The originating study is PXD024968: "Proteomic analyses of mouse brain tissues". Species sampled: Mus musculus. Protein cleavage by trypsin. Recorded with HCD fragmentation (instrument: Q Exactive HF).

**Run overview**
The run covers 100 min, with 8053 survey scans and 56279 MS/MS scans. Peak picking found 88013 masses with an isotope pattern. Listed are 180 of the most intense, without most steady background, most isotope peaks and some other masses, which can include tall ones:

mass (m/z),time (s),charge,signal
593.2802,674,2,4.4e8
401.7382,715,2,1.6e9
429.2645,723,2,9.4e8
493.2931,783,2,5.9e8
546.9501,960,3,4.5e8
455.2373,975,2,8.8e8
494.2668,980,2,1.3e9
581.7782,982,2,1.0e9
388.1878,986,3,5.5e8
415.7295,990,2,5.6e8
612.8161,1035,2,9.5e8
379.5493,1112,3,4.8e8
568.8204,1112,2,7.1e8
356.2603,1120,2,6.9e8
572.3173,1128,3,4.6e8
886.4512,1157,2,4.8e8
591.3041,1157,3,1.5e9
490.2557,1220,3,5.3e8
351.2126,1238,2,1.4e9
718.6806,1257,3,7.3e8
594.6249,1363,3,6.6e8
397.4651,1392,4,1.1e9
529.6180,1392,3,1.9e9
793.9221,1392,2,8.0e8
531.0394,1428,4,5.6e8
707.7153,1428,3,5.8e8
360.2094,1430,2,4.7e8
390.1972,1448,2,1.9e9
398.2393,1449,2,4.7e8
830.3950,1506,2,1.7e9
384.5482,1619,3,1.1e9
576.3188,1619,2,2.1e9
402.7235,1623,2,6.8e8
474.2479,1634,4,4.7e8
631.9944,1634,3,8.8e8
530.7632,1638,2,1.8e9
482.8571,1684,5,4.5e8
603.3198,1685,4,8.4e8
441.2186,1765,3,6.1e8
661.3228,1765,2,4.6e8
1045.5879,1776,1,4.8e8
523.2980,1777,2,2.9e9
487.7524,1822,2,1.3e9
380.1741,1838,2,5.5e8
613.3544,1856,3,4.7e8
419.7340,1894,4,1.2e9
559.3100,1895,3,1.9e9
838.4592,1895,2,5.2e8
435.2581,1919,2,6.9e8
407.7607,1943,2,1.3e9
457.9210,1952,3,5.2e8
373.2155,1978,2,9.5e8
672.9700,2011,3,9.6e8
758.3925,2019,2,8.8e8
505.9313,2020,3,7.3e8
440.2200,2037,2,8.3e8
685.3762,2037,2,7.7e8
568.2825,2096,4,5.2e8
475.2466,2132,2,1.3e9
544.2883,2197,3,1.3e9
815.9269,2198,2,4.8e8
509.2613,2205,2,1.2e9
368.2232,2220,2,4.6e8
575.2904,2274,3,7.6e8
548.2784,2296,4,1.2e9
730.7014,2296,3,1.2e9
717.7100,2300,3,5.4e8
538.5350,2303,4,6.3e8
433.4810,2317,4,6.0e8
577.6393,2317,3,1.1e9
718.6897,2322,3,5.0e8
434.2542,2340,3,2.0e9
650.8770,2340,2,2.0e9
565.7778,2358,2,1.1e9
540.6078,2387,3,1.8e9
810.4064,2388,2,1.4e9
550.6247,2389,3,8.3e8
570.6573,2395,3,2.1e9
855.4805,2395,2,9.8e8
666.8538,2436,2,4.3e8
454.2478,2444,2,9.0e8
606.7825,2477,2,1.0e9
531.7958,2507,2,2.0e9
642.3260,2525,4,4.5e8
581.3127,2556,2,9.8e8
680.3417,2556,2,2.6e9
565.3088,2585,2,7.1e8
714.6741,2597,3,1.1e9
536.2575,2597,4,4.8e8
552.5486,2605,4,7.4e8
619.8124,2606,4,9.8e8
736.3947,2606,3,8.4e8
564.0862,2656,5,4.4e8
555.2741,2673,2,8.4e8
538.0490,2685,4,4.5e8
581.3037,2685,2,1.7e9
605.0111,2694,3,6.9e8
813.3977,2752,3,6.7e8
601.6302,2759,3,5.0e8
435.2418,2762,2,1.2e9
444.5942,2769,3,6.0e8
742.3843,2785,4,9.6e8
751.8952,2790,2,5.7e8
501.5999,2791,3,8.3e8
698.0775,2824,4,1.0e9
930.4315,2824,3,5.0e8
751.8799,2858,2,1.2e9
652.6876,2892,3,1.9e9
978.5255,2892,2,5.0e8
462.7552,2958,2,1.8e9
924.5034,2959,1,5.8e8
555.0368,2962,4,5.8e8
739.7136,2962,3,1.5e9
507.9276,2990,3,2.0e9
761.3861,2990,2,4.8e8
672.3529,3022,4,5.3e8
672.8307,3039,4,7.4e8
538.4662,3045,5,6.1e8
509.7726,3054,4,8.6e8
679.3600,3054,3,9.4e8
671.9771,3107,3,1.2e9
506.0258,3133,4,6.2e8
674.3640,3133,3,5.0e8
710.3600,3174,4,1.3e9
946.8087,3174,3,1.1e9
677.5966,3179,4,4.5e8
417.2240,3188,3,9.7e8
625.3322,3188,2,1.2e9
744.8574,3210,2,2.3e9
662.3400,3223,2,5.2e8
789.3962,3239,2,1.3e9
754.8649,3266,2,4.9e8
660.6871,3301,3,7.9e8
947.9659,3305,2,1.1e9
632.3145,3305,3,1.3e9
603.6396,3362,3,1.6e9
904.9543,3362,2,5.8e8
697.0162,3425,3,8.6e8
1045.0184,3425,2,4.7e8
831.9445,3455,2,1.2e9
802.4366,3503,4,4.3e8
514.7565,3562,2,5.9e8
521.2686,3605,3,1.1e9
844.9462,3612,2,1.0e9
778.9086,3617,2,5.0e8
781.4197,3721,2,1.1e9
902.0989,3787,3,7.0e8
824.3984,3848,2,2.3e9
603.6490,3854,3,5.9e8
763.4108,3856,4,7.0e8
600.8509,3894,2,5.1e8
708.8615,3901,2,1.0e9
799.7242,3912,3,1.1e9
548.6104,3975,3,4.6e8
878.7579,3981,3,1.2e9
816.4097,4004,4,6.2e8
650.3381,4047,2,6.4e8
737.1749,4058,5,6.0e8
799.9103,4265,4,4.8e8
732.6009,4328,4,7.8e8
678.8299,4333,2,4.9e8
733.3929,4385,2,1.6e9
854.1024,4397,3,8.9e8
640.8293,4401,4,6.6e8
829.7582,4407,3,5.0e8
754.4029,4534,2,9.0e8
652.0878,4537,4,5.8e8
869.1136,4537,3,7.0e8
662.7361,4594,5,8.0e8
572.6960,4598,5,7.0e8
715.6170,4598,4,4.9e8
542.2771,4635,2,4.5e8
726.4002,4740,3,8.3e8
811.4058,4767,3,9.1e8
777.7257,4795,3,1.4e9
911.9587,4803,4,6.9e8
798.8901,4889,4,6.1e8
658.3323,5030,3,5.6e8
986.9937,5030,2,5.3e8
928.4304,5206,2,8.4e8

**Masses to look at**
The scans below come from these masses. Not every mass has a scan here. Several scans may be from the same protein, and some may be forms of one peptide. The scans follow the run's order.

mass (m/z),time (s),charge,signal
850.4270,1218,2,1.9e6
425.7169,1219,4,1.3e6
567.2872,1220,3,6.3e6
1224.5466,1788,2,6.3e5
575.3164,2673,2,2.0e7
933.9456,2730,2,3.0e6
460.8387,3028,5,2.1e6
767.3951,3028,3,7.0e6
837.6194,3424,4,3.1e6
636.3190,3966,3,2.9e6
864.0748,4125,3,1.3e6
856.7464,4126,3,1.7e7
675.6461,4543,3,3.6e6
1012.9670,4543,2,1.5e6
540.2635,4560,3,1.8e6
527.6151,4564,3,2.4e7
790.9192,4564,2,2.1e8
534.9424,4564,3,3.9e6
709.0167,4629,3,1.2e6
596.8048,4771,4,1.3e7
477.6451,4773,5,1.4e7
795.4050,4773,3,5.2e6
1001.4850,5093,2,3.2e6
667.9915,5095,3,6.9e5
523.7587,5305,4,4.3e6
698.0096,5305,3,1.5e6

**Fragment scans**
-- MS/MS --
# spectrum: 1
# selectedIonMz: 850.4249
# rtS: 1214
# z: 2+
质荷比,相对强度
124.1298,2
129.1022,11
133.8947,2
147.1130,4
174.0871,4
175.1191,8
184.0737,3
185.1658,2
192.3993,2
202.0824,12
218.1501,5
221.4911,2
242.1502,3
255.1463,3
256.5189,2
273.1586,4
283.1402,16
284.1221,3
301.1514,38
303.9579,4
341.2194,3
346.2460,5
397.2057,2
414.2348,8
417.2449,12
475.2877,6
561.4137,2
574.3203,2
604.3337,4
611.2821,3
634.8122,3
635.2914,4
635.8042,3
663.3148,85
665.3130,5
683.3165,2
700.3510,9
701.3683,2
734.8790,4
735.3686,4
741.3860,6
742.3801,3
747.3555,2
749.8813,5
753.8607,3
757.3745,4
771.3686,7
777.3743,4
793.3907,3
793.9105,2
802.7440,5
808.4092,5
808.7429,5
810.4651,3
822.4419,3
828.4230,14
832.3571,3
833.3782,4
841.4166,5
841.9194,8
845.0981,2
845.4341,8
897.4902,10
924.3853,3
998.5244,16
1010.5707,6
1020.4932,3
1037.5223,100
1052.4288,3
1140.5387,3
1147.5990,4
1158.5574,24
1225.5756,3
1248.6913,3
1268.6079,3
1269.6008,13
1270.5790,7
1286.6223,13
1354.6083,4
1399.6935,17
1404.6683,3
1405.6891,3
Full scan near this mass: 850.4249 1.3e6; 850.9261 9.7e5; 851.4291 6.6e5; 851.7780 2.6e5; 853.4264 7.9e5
Peptide candidates:
1) NSVLQC(cam)GISHEEKAK, 0.99
Protein: AMP deaminase 1 (Ampd1, Q3V1D3)
What each peak is: 147.11 y1; 218.15 y2; 346.25 y3; 475.29 y4; 604.33 y5; 741.39 y6; 828.42 y7; 998.52 y9; 1158.56 y10; 1286.62 y11; 1399.69 y12; 700.35 y12(2+); 749.88 y13(2+); 202.08 b2; 301.15 b3; 414.23 b4; 1225.58 b11; 1354.61 b12; 777.37 b14(2+); 129.10 y1-H2O; 1140.54 y10-H2O; 1268.61 y11-H2O; 1269.60 y11-NH3; 634.81 y11-H2O(2+); 635.29 y11-NH3(2+); 184.07 b2-H2O; 283.14 b3-H2O; 284.12 b3-NH3; 397.21 b4-NH3; 174.09 a2; 273.16 a3; 841.42 precursor-H2O(2+); 841.92 precursor-NH3(2+); 242.15 LQ internal; 341.22 VLQ internal

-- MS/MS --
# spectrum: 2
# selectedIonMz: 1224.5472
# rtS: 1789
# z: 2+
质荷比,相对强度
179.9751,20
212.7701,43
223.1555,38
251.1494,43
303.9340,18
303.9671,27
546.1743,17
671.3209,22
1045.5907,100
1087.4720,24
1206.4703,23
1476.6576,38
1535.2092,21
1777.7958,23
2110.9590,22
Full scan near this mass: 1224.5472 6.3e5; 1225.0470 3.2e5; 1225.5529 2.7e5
Peptide candidates:
1) HITGFDSVDDESKHSGHMFSSK, 0.60
Protein: AMP deaminase 1 (Ampd1, Q3V1D3), if the peptide is right
What each peak is: 1476.66 y13; 1777.80 y16; 251.15 b2; 671.32 b6; 1087.47 b10; 223.16 a2

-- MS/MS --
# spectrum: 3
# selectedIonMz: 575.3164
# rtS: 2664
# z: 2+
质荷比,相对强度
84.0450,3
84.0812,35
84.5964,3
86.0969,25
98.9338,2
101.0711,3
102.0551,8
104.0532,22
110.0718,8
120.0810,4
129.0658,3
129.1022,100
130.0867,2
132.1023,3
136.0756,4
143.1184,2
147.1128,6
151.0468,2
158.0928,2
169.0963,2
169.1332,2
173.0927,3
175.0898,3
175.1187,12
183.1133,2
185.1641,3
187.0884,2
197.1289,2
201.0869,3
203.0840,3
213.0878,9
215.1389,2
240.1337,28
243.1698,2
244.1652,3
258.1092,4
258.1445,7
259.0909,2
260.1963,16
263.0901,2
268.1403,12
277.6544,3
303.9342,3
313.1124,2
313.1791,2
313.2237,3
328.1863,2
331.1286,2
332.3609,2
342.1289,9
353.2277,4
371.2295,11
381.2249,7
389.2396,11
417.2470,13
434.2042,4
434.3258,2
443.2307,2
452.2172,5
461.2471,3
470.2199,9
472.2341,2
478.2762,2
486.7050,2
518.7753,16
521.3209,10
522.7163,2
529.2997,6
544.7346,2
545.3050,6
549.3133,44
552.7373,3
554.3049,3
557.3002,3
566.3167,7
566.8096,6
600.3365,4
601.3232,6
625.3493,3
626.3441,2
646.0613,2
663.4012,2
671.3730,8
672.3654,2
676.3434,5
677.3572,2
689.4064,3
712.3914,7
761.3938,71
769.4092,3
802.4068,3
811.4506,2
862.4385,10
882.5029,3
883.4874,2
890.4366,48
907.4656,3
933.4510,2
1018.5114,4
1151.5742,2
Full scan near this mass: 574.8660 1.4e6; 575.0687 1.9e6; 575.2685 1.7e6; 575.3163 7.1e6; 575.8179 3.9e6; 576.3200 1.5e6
Peptide candidates:
1) (pyro)-QRLPAPDEKI, 0.99
Protein: Glycogen phosphorylase, muscle form (Pygm, Q9WUB3)
What each peak is: 132.10 y1; 260.20 y2; 389.24 y3; 601.32 y5; 672.37 y6; 769.41 y7; 882.50 y8; 268.14 b2; 381.22 b3; 478.28 b4; 549.31 b5; 761.39 b7; 890.44 b8; 243.17 y2-NH3; 371.23 y3-H2O; 461.25 b4-NH3; 84.05 a1; 353.23 a3; 521.32 a5; 862.44 a8; 566.32 precursor-H2O(2+); 566.81 precursor-NH3(2+); 342.13 PDE internal; 84.08 imm. K-NH3; 86.10 imm. L/I; 101.07 imm. Q; 102.06 imm. E

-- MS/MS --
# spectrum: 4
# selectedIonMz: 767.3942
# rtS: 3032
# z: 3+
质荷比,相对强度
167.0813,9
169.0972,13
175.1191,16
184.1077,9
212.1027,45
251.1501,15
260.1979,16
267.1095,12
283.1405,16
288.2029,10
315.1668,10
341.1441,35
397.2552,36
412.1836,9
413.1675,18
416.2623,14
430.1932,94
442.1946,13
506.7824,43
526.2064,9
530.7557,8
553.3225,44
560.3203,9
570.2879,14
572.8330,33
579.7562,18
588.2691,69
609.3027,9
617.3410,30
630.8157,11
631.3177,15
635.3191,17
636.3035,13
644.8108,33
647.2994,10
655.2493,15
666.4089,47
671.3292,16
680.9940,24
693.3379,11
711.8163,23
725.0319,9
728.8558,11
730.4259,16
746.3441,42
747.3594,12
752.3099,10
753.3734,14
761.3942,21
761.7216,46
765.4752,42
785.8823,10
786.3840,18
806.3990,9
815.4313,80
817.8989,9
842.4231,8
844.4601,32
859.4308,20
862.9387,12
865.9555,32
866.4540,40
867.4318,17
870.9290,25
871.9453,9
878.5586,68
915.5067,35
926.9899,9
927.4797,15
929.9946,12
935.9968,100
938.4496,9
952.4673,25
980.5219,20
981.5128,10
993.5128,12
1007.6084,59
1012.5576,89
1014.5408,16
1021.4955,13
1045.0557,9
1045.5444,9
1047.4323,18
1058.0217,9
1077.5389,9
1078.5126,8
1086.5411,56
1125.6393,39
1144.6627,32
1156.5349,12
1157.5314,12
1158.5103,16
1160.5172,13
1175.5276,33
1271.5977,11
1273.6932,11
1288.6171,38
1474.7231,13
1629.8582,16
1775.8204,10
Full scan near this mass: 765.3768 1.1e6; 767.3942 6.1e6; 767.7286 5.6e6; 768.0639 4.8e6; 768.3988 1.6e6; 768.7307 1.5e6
Peptide candidates:
1) KGEDPFRTEDLPANLGYHLK, 0.99
Protein: AMP deaminase 1 (Ampd1, Q3V1D3)
What each peak is: 260.20 y2; 397.26 y3; 560.32 y4; 617.34 y5; 730.43 y6; 844.46 y7; 915.51 y8; 1012.56 y9; 506.78 y9(2+); 1125.64 y10; 936.00 y16(2+); 993.51 y17(2+); 1058.02 y18(2+); 1086.54 y19(2+); 315.17 b3; 430.19 b4; 530.76 b9(2+); 1175.53 b10; 588.27 b10(2+); 1288.62 b11; 644.81 b11(2+); 693.34 b12(2+); 728.86 b13(2+); 785.88 b14(2+); 842.42 b15(2+); 870.93 b16(2+); 952.47 b17(2+); 1077.54 b19(2+); 926.99 y16-H2O(2+); 927.48 y16-NH3(2+); 169.10 b2-NH3; 412.18 b4-H2O; 413.17 b4-NH3; 1157.53 b10-H2O; 1158.51 b10-NH3; 579.76 b10-NH3(2+); 1271.60 b11-NH3; 636.30 b11-NH3(2+); 761.39 precursor-H2O(3+); 761.72 precursor-NH3(3+); 251.15 HL internal; 283.14 PAN internal; 631.32 PFRTE internal; 746.34 PFRTED internal; 786.38 b14(2+) iso1

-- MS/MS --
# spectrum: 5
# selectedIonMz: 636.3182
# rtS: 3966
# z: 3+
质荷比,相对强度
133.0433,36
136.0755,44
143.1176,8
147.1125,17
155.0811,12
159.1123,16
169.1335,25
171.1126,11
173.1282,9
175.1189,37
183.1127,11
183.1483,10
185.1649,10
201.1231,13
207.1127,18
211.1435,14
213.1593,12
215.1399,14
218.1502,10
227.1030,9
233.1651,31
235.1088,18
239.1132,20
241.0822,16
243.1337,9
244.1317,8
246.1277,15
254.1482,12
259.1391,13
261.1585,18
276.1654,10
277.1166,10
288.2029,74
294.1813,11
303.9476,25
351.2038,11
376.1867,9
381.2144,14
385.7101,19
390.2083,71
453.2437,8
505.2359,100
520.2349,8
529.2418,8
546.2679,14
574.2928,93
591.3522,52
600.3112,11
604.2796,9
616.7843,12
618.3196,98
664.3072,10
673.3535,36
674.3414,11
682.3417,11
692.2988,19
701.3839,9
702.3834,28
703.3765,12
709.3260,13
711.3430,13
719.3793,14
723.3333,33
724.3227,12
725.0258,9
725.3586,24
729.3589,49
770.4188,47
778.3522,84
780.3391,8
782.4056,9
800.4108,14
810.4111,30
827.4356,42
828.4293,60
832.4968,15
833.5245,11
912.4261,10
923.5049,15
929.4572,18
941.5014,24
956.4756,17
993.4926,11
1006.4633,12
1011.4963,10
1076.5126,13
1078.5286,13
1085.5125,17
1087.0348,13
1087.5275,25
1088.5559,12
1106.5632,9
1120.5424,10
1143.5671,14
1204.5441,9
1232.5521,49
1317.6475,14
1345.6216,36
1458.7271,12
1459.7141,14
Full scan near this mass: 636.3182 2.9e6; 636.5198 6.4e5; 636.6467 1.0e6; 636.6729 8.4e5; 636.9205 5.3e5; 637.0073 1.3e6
Peptide candidates:
1) FLGNNYLEEGPVGNDIR, 0.90
Protein: AMP deaminase 1 (Ampd1, Q3V1D3)
What each peak is: 175.12 y1; 288.20 y2; 259.14 y4(2+); 574.29 y5; 673.35 y6; 770.42 y7; 385.71 y7(2+); 827.44 y8; 956.48 y9; 1085.51 y10; 261.16 b2; 546.27 b5; 709.33 b6; 810.41 y8-NH3; 729.36 y13-H2O(2+); 529.24 b5-NH3; 692.30 b6-NH3; 233.17 a2; 254.15 GPV internal; 505.24 NNYL internal; 520.23 NYLE internal; 136.08 imm. Y

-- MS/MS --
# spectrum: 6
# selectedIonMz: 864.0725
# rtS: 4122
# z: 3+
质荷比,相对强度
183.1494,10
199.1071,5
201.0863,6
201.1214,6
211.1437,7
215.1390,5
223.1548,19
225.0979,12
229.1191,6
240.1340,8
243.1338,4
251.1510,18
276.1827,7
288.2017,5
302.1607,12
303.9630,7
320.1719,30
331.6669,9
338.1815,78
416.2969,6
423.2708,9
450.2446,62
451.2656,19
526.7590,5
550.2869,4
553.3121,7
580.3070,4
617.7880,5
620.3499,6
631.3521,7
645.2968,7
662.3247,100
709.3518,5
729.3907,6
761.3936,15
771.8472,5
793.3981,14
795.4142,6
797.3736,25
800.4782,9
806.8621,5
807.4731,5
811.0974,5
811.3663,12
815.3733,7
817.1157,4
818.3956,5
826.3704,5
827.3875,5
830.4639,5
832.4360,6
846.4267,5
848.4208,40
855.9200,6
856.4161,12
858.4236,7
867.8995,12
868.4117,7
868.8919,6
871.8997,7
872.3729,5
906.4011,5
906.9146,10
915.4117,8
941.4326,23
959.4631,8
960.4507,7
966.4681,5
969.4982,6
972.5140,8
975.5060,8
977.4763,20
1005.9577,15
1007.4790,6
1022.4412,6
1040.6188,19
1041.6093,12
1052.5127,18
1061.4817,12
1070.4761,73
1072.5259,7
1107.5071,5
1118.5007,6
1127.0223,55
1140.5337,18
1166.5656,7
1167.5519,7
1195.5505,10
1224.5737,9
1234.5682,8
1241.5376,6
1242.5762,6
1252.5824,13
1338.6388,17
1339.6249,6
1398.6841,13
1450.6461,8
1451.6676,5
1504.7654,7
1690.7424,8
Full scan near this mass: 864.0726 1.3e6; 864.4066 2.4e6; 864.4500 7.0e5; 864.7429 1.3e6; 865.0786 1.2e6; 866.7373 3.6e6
Peptide candidates: no confident match

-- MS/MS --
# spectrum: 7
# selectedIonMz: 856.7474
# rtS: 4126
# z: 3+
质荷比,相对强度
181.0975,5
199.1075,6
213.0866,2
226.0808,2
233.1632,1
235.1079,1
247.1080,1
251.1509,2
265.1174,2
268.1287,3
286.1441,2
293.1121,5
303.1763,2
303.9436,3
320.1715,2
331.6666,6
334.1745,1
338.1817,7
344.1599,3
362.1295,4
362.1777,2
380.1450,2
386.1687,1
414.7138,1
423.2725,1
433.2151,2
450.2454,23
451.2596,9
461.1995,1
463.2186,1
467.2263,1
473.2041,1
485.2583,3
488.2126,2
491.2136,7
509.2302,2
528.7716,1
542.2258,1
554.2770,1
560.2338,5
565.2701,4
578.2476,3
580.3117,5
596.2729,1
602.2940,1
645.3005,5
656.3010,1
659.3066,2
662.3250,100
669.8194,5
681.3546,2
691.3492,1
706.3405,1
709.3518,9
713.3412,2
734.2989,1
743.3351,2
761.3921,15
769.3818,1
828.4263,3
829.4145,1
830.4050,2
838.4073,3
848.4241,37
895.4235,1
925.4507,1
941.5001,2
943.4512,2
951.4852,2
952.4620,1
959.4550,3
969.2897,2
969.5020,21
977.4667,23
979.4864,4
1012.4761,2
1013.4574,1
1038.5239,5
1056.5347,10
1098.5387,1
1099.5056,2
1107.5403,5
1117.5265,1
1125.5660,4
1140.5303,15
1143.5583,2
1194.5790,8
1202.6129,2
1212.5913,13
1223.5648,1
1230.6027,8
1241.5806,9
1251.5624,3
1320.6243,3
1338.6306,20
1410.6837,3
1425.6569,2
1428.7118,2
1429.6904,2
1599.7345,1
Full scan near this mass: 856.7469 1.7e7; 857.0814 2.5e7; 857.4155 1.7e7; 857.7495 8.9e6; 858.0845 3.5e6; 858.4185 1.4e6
Peptide candidates:
1) LSHIEEFISSSPTYESVPDFQR, 0.99
Protein: AMP deaminase 1 (Ampd1, Q3V1D3)
What each peak is: 303.18 y2; 450.25 y3; 565.27 y4; 662.33 y5; 331.67 y5(2+); 761.39 y6; 848.42 y7; 977.47 y8; 1140.53 y9; 1241.58 y10; 1338.63 y11; 669.82 y11(2+); 1425.66 y12; 713.34 y12(2+); 1599.73 y14; 338.18 b3; 580.31 b5; 709.35 b6; 969.50 b8; 485.26 b8(2+); 1056.53 b9; 528.77 b9(2+); 1143.56 b10; 1230.60 b11; 1428.71 b13; 433.22 y3-NH3; 645.30 y5-NH3; 830.41 y7-H2O; 959.46 y8-H2O; 1223.56 y10-H2O; 1320.62 y11-H2O; 320.17 b3-H2O; 838.41 b7-H2O; 951.49 b8-H2O; 1038.52 b9-H2O; 1125.57 b10-H2O; 1212.59 b11-H2O; 1410.68 b13-H2O; 895.42 b16-H2O(2+); 681.35 a6; 181.10 PT-H2O internal; 199.11 PT internal; 213.09 PD internal; 247.11 TY-H2O internal; 251.15 HI internal; 265.12 TY internal; 293.11 YE internal; 380.15 YES internal; 467.23 SHIE internal; 488.21 PDFQ internal; 491.21 PTYE internal; 578.25 PTYES internal

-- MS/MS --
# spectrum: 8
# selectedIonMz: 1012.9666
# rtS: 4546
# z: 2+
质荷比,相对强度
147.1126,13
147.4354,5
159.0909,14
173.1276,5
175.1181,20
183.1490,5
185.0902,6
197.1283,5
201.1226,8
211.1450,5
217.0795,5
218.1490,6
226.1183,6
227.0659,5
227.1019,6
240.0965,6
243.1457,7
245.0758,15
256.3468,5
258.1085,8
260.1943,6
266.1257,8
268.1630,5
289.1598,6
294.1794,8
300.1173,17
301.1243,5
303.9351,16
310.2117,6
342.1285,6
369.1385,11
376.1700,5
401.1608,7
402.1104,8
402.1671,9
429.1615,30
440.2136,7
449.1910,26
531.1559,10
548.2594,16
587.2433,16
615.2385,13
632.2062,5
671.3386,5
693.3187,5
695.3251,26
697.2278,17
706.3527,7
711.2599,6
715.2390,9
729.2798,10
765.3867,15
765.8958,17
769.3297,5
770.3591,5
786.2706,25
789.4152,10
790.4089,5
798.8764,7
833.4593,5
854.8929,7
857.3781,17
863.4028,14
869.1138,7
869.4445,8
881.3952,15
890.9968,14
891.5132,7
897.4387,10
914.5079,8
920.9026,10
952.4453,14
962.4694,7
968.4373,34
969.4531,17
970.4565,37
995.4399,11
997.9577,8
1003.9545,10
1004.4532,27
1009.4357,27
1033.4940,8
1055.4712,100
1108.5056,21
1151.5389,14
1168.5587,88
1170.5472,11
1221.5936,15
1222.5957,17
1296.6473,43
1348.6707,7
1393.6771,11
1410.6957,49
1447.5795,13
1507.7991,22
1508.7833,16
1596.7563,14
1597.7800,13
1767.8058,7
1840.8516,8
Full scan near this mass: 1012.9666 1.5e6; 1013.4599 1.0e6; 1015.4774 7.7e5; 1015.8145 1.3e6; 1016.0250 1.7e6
Peptide candidates:
1) SPDEWNKLSSWFVC(cam)NR, 0.99
Protein: AMP deaminase 1 (Ampd1, Q3V1D3)
What each peak is: 175.12 y1; 289.16 y2; 449.19 y3; 548.26 y4; 695.33 y5; 881.40 y6; 968.44 y7; 1055.47 y8; 1168.56 y9; 1296.65 y10; 1410.70 y11; 1596.76 y12; 798.88 y12(2+); 863.40 y13(2+); 1840.85 y14; 969.45 y15(2+); 185.09 b2; 300.12 b3; 429.16 b4; 615.24 b5; 729.28 b6; 857.38 b7; 970.46 b8; 1151.54 y9-NH3; 1393.68 y11-NH3; 854.89 y13-NH3(2+); 711.26 b6-H2O; 952.45 b8-H2O; 587.24 a5; 1003.95 precursor-H2O(2+); 1004.45 precursor-NH3(2+); 173.13 LS-CO internal; 201.12 LS internal; 217.08 DE-CO internal; 227.07 DE-H2O internal; 243.15 NK internal; 245.08 DE internal; 342.13 PDE internal; 159.09 imm. W

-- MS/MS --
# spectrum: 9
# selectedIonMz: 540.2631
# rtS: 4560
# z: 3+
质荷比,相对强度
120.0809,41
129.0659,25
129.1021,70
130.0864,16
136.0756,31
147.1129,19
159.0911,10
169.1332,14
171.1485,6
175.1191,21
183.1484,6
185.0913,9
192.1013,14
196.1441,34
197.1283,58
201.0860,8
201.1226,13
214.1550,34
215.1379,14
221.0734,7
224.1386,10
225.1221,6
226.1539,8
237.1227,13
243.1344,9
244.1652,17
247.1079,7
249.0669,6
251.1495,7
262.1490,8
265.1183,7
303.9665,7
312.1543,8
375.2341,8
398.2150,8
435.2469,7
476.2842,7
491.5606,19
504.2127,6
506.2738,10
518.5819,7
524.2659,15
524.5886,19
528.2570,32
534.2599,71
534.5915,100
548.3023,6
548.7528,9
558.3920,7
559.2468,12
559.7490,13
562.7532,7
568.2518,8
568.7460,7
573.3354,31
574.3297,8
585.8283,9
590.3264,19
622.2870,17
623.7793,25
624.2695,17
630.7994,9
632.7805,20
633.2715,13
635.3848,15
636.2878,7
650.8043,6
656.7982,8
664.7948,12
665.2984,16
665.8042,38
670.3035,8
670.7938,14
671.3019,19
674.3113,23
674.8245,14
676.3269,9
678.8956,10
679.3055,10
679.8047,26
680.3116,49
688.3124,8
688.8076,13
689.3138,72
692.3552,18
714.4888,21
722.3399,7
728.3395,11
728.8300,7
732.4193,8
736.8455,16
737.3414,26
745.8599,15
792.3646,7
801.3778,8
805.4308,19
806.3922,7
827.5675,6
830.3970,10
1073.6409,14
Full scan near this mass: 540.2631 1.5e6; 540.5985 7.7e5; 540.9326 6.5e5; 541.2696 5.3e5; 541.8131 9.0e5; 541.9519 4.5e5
Peptide candidates:
1) QIIEQLSSGFFSPK plus a calcium ion in place of two protons (+37.947 Da), site not determined, 0.35
Protein: Glycogen phosphorylase, muscle form (Pygm, Q9WUB3), if the peptide is right
What each peak is: 147.11 y1; 244.17 y2; 632.78 y11(2+); 689.31 y12(2+); 745.86 y13(2+); 129.10 y1-H2O; 130.09 y1-NH3; 226.15 y2-H2O; 623.78 y11-H2O(2+); 624.27 y11-NH3(2+); 680.31 y12-H2O(2+); 736.85 y13-H2O(2+); 737.34 y13-NH3(2+); 224.14 b2-H2O; 225.12 b2-NH3; 504.21 b4-H2O; 214.16 a2; 534.26 precursor-H2O(3+); 534.59 precursor-NH3(3+); 120.08 imm. F

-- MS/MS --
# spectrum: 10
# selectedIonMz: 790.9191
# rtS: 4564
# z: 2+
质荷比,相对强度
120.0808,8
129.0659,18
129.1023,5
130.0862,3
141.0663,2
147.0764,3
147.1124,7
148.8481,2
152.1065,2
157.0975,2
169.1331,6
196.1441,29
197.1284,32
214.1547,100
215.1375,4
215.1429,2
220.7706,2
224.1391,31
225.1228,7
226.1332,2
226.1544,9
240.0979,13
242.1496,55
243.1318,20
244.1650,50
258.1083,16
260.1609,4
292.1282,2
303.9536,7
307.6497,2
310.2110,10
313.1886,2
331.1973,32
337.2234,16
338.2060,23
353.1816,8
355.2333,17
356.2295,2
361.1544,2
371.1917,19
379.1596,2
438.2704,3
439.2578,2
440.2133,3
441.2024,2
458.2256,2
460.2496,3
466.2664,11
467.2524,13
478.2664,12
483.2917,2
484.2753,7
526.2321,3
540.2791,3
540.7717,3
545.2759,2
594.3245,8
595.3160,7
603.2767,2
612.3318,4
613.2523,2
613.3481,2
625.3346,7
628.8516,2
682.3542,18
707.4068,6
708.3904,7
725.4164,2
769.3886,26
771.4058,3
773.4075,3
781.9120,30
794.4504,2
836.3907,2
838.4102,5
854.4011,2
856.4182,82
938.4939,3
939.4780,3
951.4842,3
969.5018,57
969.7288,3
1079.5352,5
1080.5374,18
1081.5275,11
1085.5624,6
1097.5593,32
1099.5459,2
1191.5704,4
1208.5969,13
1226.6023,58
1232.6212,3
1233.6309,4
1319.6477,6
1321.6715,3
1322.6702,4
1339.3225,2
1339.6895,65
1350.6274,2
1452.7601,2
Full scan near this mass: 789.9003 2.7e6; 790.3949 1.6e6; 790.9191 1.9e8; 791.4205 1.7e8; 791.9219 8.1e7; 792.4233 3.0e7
Peptide candidates:
1) QIIEQLSSGFFSPK, 0.99
Protein: Glycogen phosphorylase, muscle form (Pygm, Q9WUB3)
What each peak is: 147.11 y1; 244.17 y2; 331.20 y3; 478.27 y4; 625.33 y5; 682.35 y6; 769.39 y7; 856.42 y8; 969.50 y9; 1097.56 y10; 1226.60 y11; 1339.69 y12; 1452.76 y13; 242.15 b2; 355.23 b3; 484.28 b4; 612.33 b5; 725.42 b6; 129.10 y1-H2O; 130.09 y1-NH3; 226.15 y2-H2O; 313.19 y3-H2O; 460.25 y4-H2O; 838.41 y8-H2O; 951.48 y9-H2O; 1080.54 y10-NH3; 540.28 y10-H2O(2+); 540.77 y10-NH3(2+); 1208.60 y11-H2O; 1321.67 y12-H2O; 1322.67 y12-NH3; 224.14 b2-H2O; 225.12 b2-NH3; 337.22 b3-H2O; 338.21 b3-NH3; 466.27 b4-H2O; 467.25 b4-NH3; 594.32 b5-H2O; 707.41 b6-H2O; 708.39 b6-NH3; 938.49 b9-H2O; 939.48 b9-NH3; 1085.56 b10-H2O; 1232.62 b11-H2O; 214.15 a2; 781.91 precursor-H2O(2+); 215.14 IE-CO internal; 240.10 EQ-H2O internal; 243.13 IE internal; 258.11 EQ internal; 292.13 SGF internal; 353.18 IEQ-H2O internal; 371.19 IEQ internal; 379.16 SSGF internal; 458.23 EQLS internal; 120.08 imm. F; 1233.63 b11-H2O iso1

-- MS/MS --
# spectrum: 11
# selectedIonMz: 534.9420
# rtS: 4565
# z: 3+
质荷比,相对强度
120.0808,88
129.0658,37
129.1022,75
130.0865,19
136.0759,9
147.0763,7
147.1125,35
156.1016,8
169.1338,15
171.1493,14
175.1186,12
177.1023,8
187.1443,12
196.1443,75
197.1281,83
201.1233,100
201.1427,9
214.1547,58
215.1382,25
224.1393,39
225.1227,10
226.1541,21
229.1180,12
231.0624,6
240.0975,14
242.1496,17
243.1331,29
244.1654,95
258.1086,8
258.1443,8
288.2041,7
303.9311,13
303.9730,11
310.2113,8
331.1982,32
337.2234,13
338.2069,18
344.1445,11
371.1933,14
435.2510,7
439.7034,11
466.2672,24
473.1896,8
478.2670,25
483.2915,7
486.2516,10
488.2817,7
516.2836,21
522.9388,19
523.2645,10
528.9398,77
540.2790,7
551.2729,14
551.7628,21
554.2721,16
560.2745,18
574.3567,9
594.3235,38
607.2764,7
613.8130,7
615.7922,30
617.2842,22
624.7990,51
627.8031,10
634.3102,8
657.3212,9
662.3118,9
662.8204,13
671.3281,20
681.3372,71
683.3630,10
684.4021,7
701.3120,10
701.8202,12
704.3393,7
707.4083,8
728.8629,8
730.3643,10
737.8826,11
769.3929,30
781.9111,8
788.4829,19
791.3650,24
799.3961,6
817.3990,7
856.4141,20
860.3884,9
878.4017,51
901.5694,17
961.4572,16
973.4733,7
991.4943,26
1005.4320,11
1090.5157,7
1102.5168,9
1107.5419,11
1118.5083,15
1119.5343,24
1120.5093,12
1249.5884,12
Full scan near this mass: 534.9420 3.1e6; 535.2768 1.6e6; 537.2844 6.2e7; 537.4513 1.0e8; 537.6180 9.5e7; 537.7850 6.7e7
Peptide candidates: unidentified

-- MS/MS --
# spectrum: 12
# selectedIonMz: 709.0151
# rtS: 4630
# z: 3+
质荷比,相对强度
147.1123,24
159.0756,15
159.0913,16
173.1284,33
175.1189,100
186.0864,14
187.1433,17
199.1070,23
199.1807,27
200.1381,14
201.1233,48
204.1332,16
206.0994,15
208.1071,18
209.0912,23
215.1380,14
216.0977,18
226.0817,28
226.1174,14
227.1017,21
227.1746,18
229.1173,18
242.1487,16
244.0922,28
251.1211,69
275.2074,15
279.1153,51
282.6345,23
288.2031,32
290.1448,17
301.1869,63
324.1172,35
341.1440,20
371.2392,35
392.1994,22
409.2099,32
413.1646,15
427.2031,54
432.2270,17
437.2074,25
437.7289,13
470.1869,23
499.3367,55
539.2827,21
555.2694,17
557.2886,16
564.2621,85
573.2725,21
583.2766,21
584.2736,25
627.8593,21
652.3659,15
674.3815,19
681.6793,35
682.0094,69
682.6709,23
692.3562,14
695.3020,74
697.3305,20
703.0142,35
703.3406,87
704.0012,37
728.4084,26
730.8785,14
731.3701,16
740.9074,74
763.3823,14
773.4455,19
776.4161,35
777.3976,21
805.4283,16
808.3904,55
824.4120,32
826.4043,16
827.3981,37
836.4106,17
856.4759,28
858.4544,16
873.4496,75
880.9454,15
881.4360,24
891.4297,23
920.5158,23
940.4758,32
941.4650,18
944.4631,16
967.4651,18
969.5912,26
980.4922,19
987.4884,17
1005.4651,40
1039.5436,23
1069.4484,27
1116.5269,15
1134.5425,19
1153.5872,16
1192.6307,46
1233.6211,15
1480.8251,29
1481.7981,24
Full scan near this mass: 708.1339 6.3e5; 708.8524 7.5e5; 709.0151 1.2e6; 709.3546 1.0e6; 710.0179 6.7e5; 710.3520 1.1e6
Peptide candidates:
1) QPDLFKDIVNM(ox)LMHHDR, 0.99
Protein: Glycogen phosphorylase, muscle form (Pygm, Q9WUB3)
What each peak is: 175.12 y1; 290.14 y2; 427.20 y3; 564.26 y4; 282.63 y4(2+); 695.30 y5; 808.39 y6; 836.41 y13(2+); 226.12 b2; 341.14 b3; 1005.47 y8-CH4SO; 208.11 b2-H2O; 209.09 b2-NH3; 324.12 b3-NH3; 584.27 b5-NH3; 826.40 b7-H2O; 827.40 b7-NH3; 940.48 b8-NH3; 1039.54 b9-NH3; 1153.59 b10-NH3; 703.01 precursor-H2O(3+); 703.34 precursor-NH3(3+)

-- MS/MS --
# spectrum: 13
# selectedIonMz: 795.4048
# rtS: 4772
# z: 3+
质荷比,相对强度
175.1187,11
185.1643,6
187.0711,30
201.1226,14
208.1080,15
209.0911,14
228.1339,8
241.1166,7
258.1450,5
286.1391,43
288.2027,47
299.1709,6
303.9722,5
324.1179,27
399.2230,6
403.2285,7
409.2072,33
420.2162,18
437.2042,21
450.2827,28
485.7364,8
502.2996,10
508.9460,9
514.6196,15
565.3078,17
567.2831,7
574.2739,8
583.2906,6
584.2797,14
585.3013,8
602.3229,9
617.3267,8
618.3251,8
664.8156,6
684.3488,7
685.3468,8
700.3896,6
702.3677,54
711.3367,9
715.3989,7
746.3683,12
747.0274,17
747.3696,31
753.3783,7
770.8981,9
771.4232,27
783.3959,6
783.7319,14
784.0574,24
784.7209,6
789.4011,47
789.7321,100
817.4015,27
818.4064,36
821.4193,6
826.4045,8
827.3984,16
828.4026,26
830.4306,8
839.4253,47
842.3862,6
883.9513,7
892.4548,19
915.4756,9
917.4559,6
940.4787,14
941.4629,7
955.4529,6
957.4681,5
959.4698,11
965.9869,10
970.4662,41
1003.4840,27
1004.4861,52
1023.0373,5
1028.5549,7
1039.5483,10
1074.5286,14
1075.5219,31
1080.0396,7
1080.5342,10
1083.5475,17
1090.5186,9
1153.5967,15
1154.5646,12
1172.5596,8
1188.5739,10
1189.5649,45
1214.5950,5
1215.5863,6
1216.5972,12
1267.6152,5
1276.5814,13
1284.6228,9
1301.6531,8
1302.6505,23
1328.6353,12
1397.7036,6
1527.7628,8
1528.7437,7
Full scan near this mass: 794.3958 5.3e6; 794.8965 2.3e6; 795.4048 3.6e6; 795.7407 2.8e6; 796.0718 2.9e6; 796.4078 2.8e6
Peptide candidates:
1) QPDLFKDIVNMLMHHDRFK, 0.99
Protein: Glycogen phosphorylase, muscle form (Pygm, Q9WUB3)
What each peak is: 450.28 y3; 565.31 y4; 702.37 y5; 839.43 y6; 420.22 y6(2+); 970.47 y7; 485.74 y7(2+); 1083.55 y8; 1214.60 y9; 1328.64 y10; 664.82 y10(2+); 770.90 y12(2+); 828.40 y13(2+); 892.45 y14(2+); 965.99 y15(2+); 1080.04 y17(2+); 1301.65 b11; 684.35 y5-H2O; 685.35 y5-NH3; 821.42 y6-H2O; 883.95 y14-NH3(2+); 957.47 y15-NH3(2+); 208.11 b2-H2O; 209.09 b2-NH3; 324.12 b3-NH3; 437.20 b4-NH3; 583.29 b5-H2O; 826.40 b7-H2O; 827.40 b7-NH3; 940.48 b8-NH3; 1039.55 b9-NH3; 1153.60 b10-NH3; 1284.62 b11-NH3; 1397.70 b12-NH3; 1527.76 b13-H2O; 1528.74 b13-NH3; 789.40 precursor-H2O(3+); 789.73 precursor-NH3(3+); 1080.53 y17(2+) iso1

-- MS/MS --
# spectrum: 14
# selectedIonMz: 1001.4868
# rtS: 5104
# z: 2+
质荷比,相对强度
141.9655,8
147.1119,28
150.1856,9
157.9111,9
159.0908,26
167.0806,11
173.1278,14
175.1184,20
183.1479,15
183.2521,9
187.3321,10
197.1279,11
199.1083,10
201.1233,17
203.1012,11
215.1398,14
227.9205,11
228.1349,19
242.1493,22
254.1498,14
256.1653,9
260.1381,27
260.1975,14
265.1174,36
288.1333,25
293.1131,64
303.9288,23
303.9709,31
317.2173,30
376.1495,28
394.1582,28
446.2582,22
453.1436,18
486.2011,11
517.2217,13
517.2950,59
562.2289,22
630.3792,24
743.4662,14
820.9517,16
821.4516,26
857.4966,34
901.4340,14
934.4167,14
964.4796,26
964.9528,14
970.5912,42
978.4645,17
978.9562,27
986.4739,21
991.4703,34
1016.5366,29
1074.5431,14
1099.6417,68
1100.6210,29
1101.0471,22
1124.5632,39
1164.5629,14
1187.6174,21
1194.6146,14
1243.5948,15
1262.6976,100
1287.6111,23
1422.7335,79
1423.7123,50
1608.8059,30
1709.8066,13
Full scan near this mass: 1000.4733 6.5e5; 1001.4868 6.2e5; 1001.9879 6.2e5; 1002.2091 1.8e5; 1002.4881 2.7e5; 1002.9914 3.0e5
Peptide candidates:
1) YETWC(cam)YELNLIAEGLK, 0.99
Protein: AMP deaminase 1 (Ampd1, Q3V1D3)
What each peak is: 147.11 y1; 260.20 y2; 317.22 y3; 446.26 y4; 517.30 y5; 630.38 y6; 743.47 y7; 857.50 y8; 970.59 y9; 1099.64 y10; 1262.70 y11; 1422.73 y12; 1608.81 y13; 293.11 b2; 394.16 b3; 376.15 b3-H2O; 562.23 b4-H2O; 265.12 a2; 228.13 LN internal; 260.14 TW-CO internal; 288.13 TW internal; 453.14 C(cam)YE internal; 159.09 imm. W

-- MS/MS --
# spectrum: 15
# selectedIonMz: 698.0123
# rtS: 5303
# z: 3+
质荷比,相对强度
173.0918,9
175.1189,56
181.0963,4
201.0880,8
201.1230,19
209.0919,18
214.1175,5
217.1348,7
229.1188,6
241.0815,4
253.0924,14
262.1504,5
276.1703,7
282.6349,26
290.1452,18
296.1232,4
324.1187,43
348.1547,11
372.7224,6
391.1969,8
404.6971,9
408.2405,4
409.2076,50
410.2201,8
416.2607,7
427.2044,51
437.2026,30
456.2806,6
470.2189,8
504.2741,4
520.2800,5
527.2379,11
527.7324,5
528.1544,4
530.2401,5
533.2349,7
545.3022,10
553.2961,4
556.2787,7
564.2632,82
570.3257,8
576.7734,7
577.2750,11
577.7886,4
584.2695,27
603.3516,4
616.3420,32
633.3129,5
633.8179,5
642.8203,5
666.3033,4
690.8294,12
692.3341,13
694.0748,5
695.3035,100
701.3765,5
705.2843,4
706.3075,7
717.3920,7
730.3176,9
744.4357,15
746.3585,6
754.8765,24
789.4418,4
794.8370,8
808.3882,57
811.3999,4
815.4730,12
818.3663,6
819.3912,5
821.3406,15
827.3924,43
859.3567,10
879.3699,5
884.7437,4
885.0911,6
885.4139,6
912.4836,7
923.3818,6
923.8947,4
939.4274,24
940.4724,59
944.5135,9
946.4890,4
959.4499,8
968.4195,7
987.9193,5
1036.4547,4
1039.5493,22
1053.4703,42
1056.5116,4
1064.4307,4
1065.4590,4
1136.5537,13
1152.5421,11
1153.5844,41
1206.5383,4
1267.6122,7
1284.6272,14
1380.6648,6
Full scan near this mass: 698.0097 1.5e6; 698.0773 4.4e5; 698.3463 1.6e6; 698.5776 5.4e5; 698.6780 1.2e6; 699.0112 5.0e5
Relative to scan 12, the neutral mass is about 33.01 Da lighter. The peaks in common include that scan's y1, y2, y3, y4, y4(2+), y5 and y6.
Peptide candidates:
1) (pyro)-QPDLFKDIVNMLMHHDR, 0.90
Protein: Glycogen phosphorylase, muscle form (Pygm, Q9WUB3)
What each peak is: 175.12 y1; 290.15 y2; 427.20 y3; 564.26 y4; 282.63 y4(2+); 695.30 y5; 348.15 y5(2+); 808.39 y6; 404.70 y6(2+); 939.43 y7; 470.22 y7(2+); 1053.47 y8; 527.24 y8(2+); 1152.54 y9; 576.77 y9(2+); 633.31 y10(2+); 690.83 y11(2+); 754.88 y12(2+); 209.09 b2; 324.12 b3; 437.20 b4; 584.27 b5; 827.39 b7; 940.47 b8; 1039.55 b9; 520.28 b9(2+); 1153.58 b10; 1284.63 b11; 642.82 b11(2+); 959.45 b16(2+); 746.36 y12-NH3(2+); 1136.55 b10-NH3; 1267.61 b11-NH3; 633.82 b11-H2O(2+); 181.10 a2; 296.12 a3; 409.21 a4; 556.28 a5; 912.48 a8; 692.33 precursor-NH3(3+); 201.12 DL-CO internal; 214.12 VN internal; 229.12 DL internal; 253.09 HD internal; 276.17 FK internal; 391.20 FKD internal; 456.28 KDIV internal

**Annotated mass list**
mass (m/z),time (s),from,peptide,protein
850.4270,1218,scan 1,NSVLQC(cam)GISHEEKAK,Ampd1
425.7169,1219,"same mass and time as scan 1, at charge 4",NSVLQC(cam)GISHEEKAK,Ampd1
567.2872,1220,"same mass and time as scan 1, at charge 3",NSVLQC(cam)GISHEEKAK,Ampd1
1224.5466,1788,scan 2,HITGFDSVDDESKHSGHMFSSK (uncertain),"Ampd1, if the peptide is right"
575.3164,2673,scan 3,(pyro)-QRLPAPDEKI,Pygm
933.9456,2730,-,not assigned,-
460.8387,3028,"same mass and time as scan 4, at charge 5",KGEDPFRTEDLPANLGYHLK,Ampd1
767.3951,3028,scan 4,KGEDPFRTEDLPANLGYHLK,Ampd1
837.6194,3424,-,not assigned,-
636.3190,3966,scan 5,FLGNNYLEEGPVGNDIR,Ampd1
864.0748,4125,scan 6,not assigned,-
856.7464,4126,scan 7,LSHIEEFISSSPTYESVPDFQR,Ampd1
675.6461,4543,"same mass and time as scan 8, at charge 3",SPDEWNKLSSWFVC(cam)NR,Ampd1
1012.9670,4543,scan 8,SPDEWNKLSSWFVC(cam)NR,Ampd1
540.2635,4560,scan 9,"QIIEQLSSGFFSPK, carrying a calcium ion in place of two protons (+37.947 Da) at an undetermined site (only a guess)","Pygm, if the peptide is right"
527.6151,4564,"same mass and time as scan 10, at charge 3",QIIEQLSSGFFSPK,Pygm
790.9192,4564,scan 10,QIIEQLSSGFFSPK,Pygm
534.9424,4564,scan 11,not assigned,-
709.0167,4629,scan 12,QPDLFKDIVNM(ox)LMHHDR,Pygm
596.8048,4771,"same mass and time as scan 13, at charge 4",QPDLFKDIVNMLMHHDRFK,Pygm
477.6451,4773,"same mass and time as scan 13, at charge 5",QPDLFKDIVNMLMHHDRFK,Pygm
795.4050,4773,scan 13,QPDLFKDIVNMLMHHDRFK,Pygm
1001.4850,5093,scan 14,YETWC(cam)YELNLIAEGLK,Ampd1
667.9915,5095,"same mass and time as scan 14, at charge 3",YETWC(cam)YELNLIAEGLK,Ampd1
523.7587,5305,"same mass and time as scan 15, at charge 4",(pyro)-QPDLFKDIVNMLMHHDR,Pygm
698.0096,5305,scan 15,(pyro)-QPDLFKDIVNMLMHHDR,Pygm

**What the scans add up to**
- Scans 1, 4, 5, 7, 8 and 14: 6 peptides of AMP deaminase 1 (Ampd1, Q3V1D3). These scans cover residues 94-115, 188-207, 430-445, 683-714 and 727-742 of its 745 residues. Scan 2 may belong here too.
- Scans 3, 10, 12, 13 and 15: 4 peptides of Glycogen phosphorylase, muscle form (Pygm, Q9WUB3). These scans cover residues 741-773 and 833-842 of its 842 residues. Scan 9 may belong here too.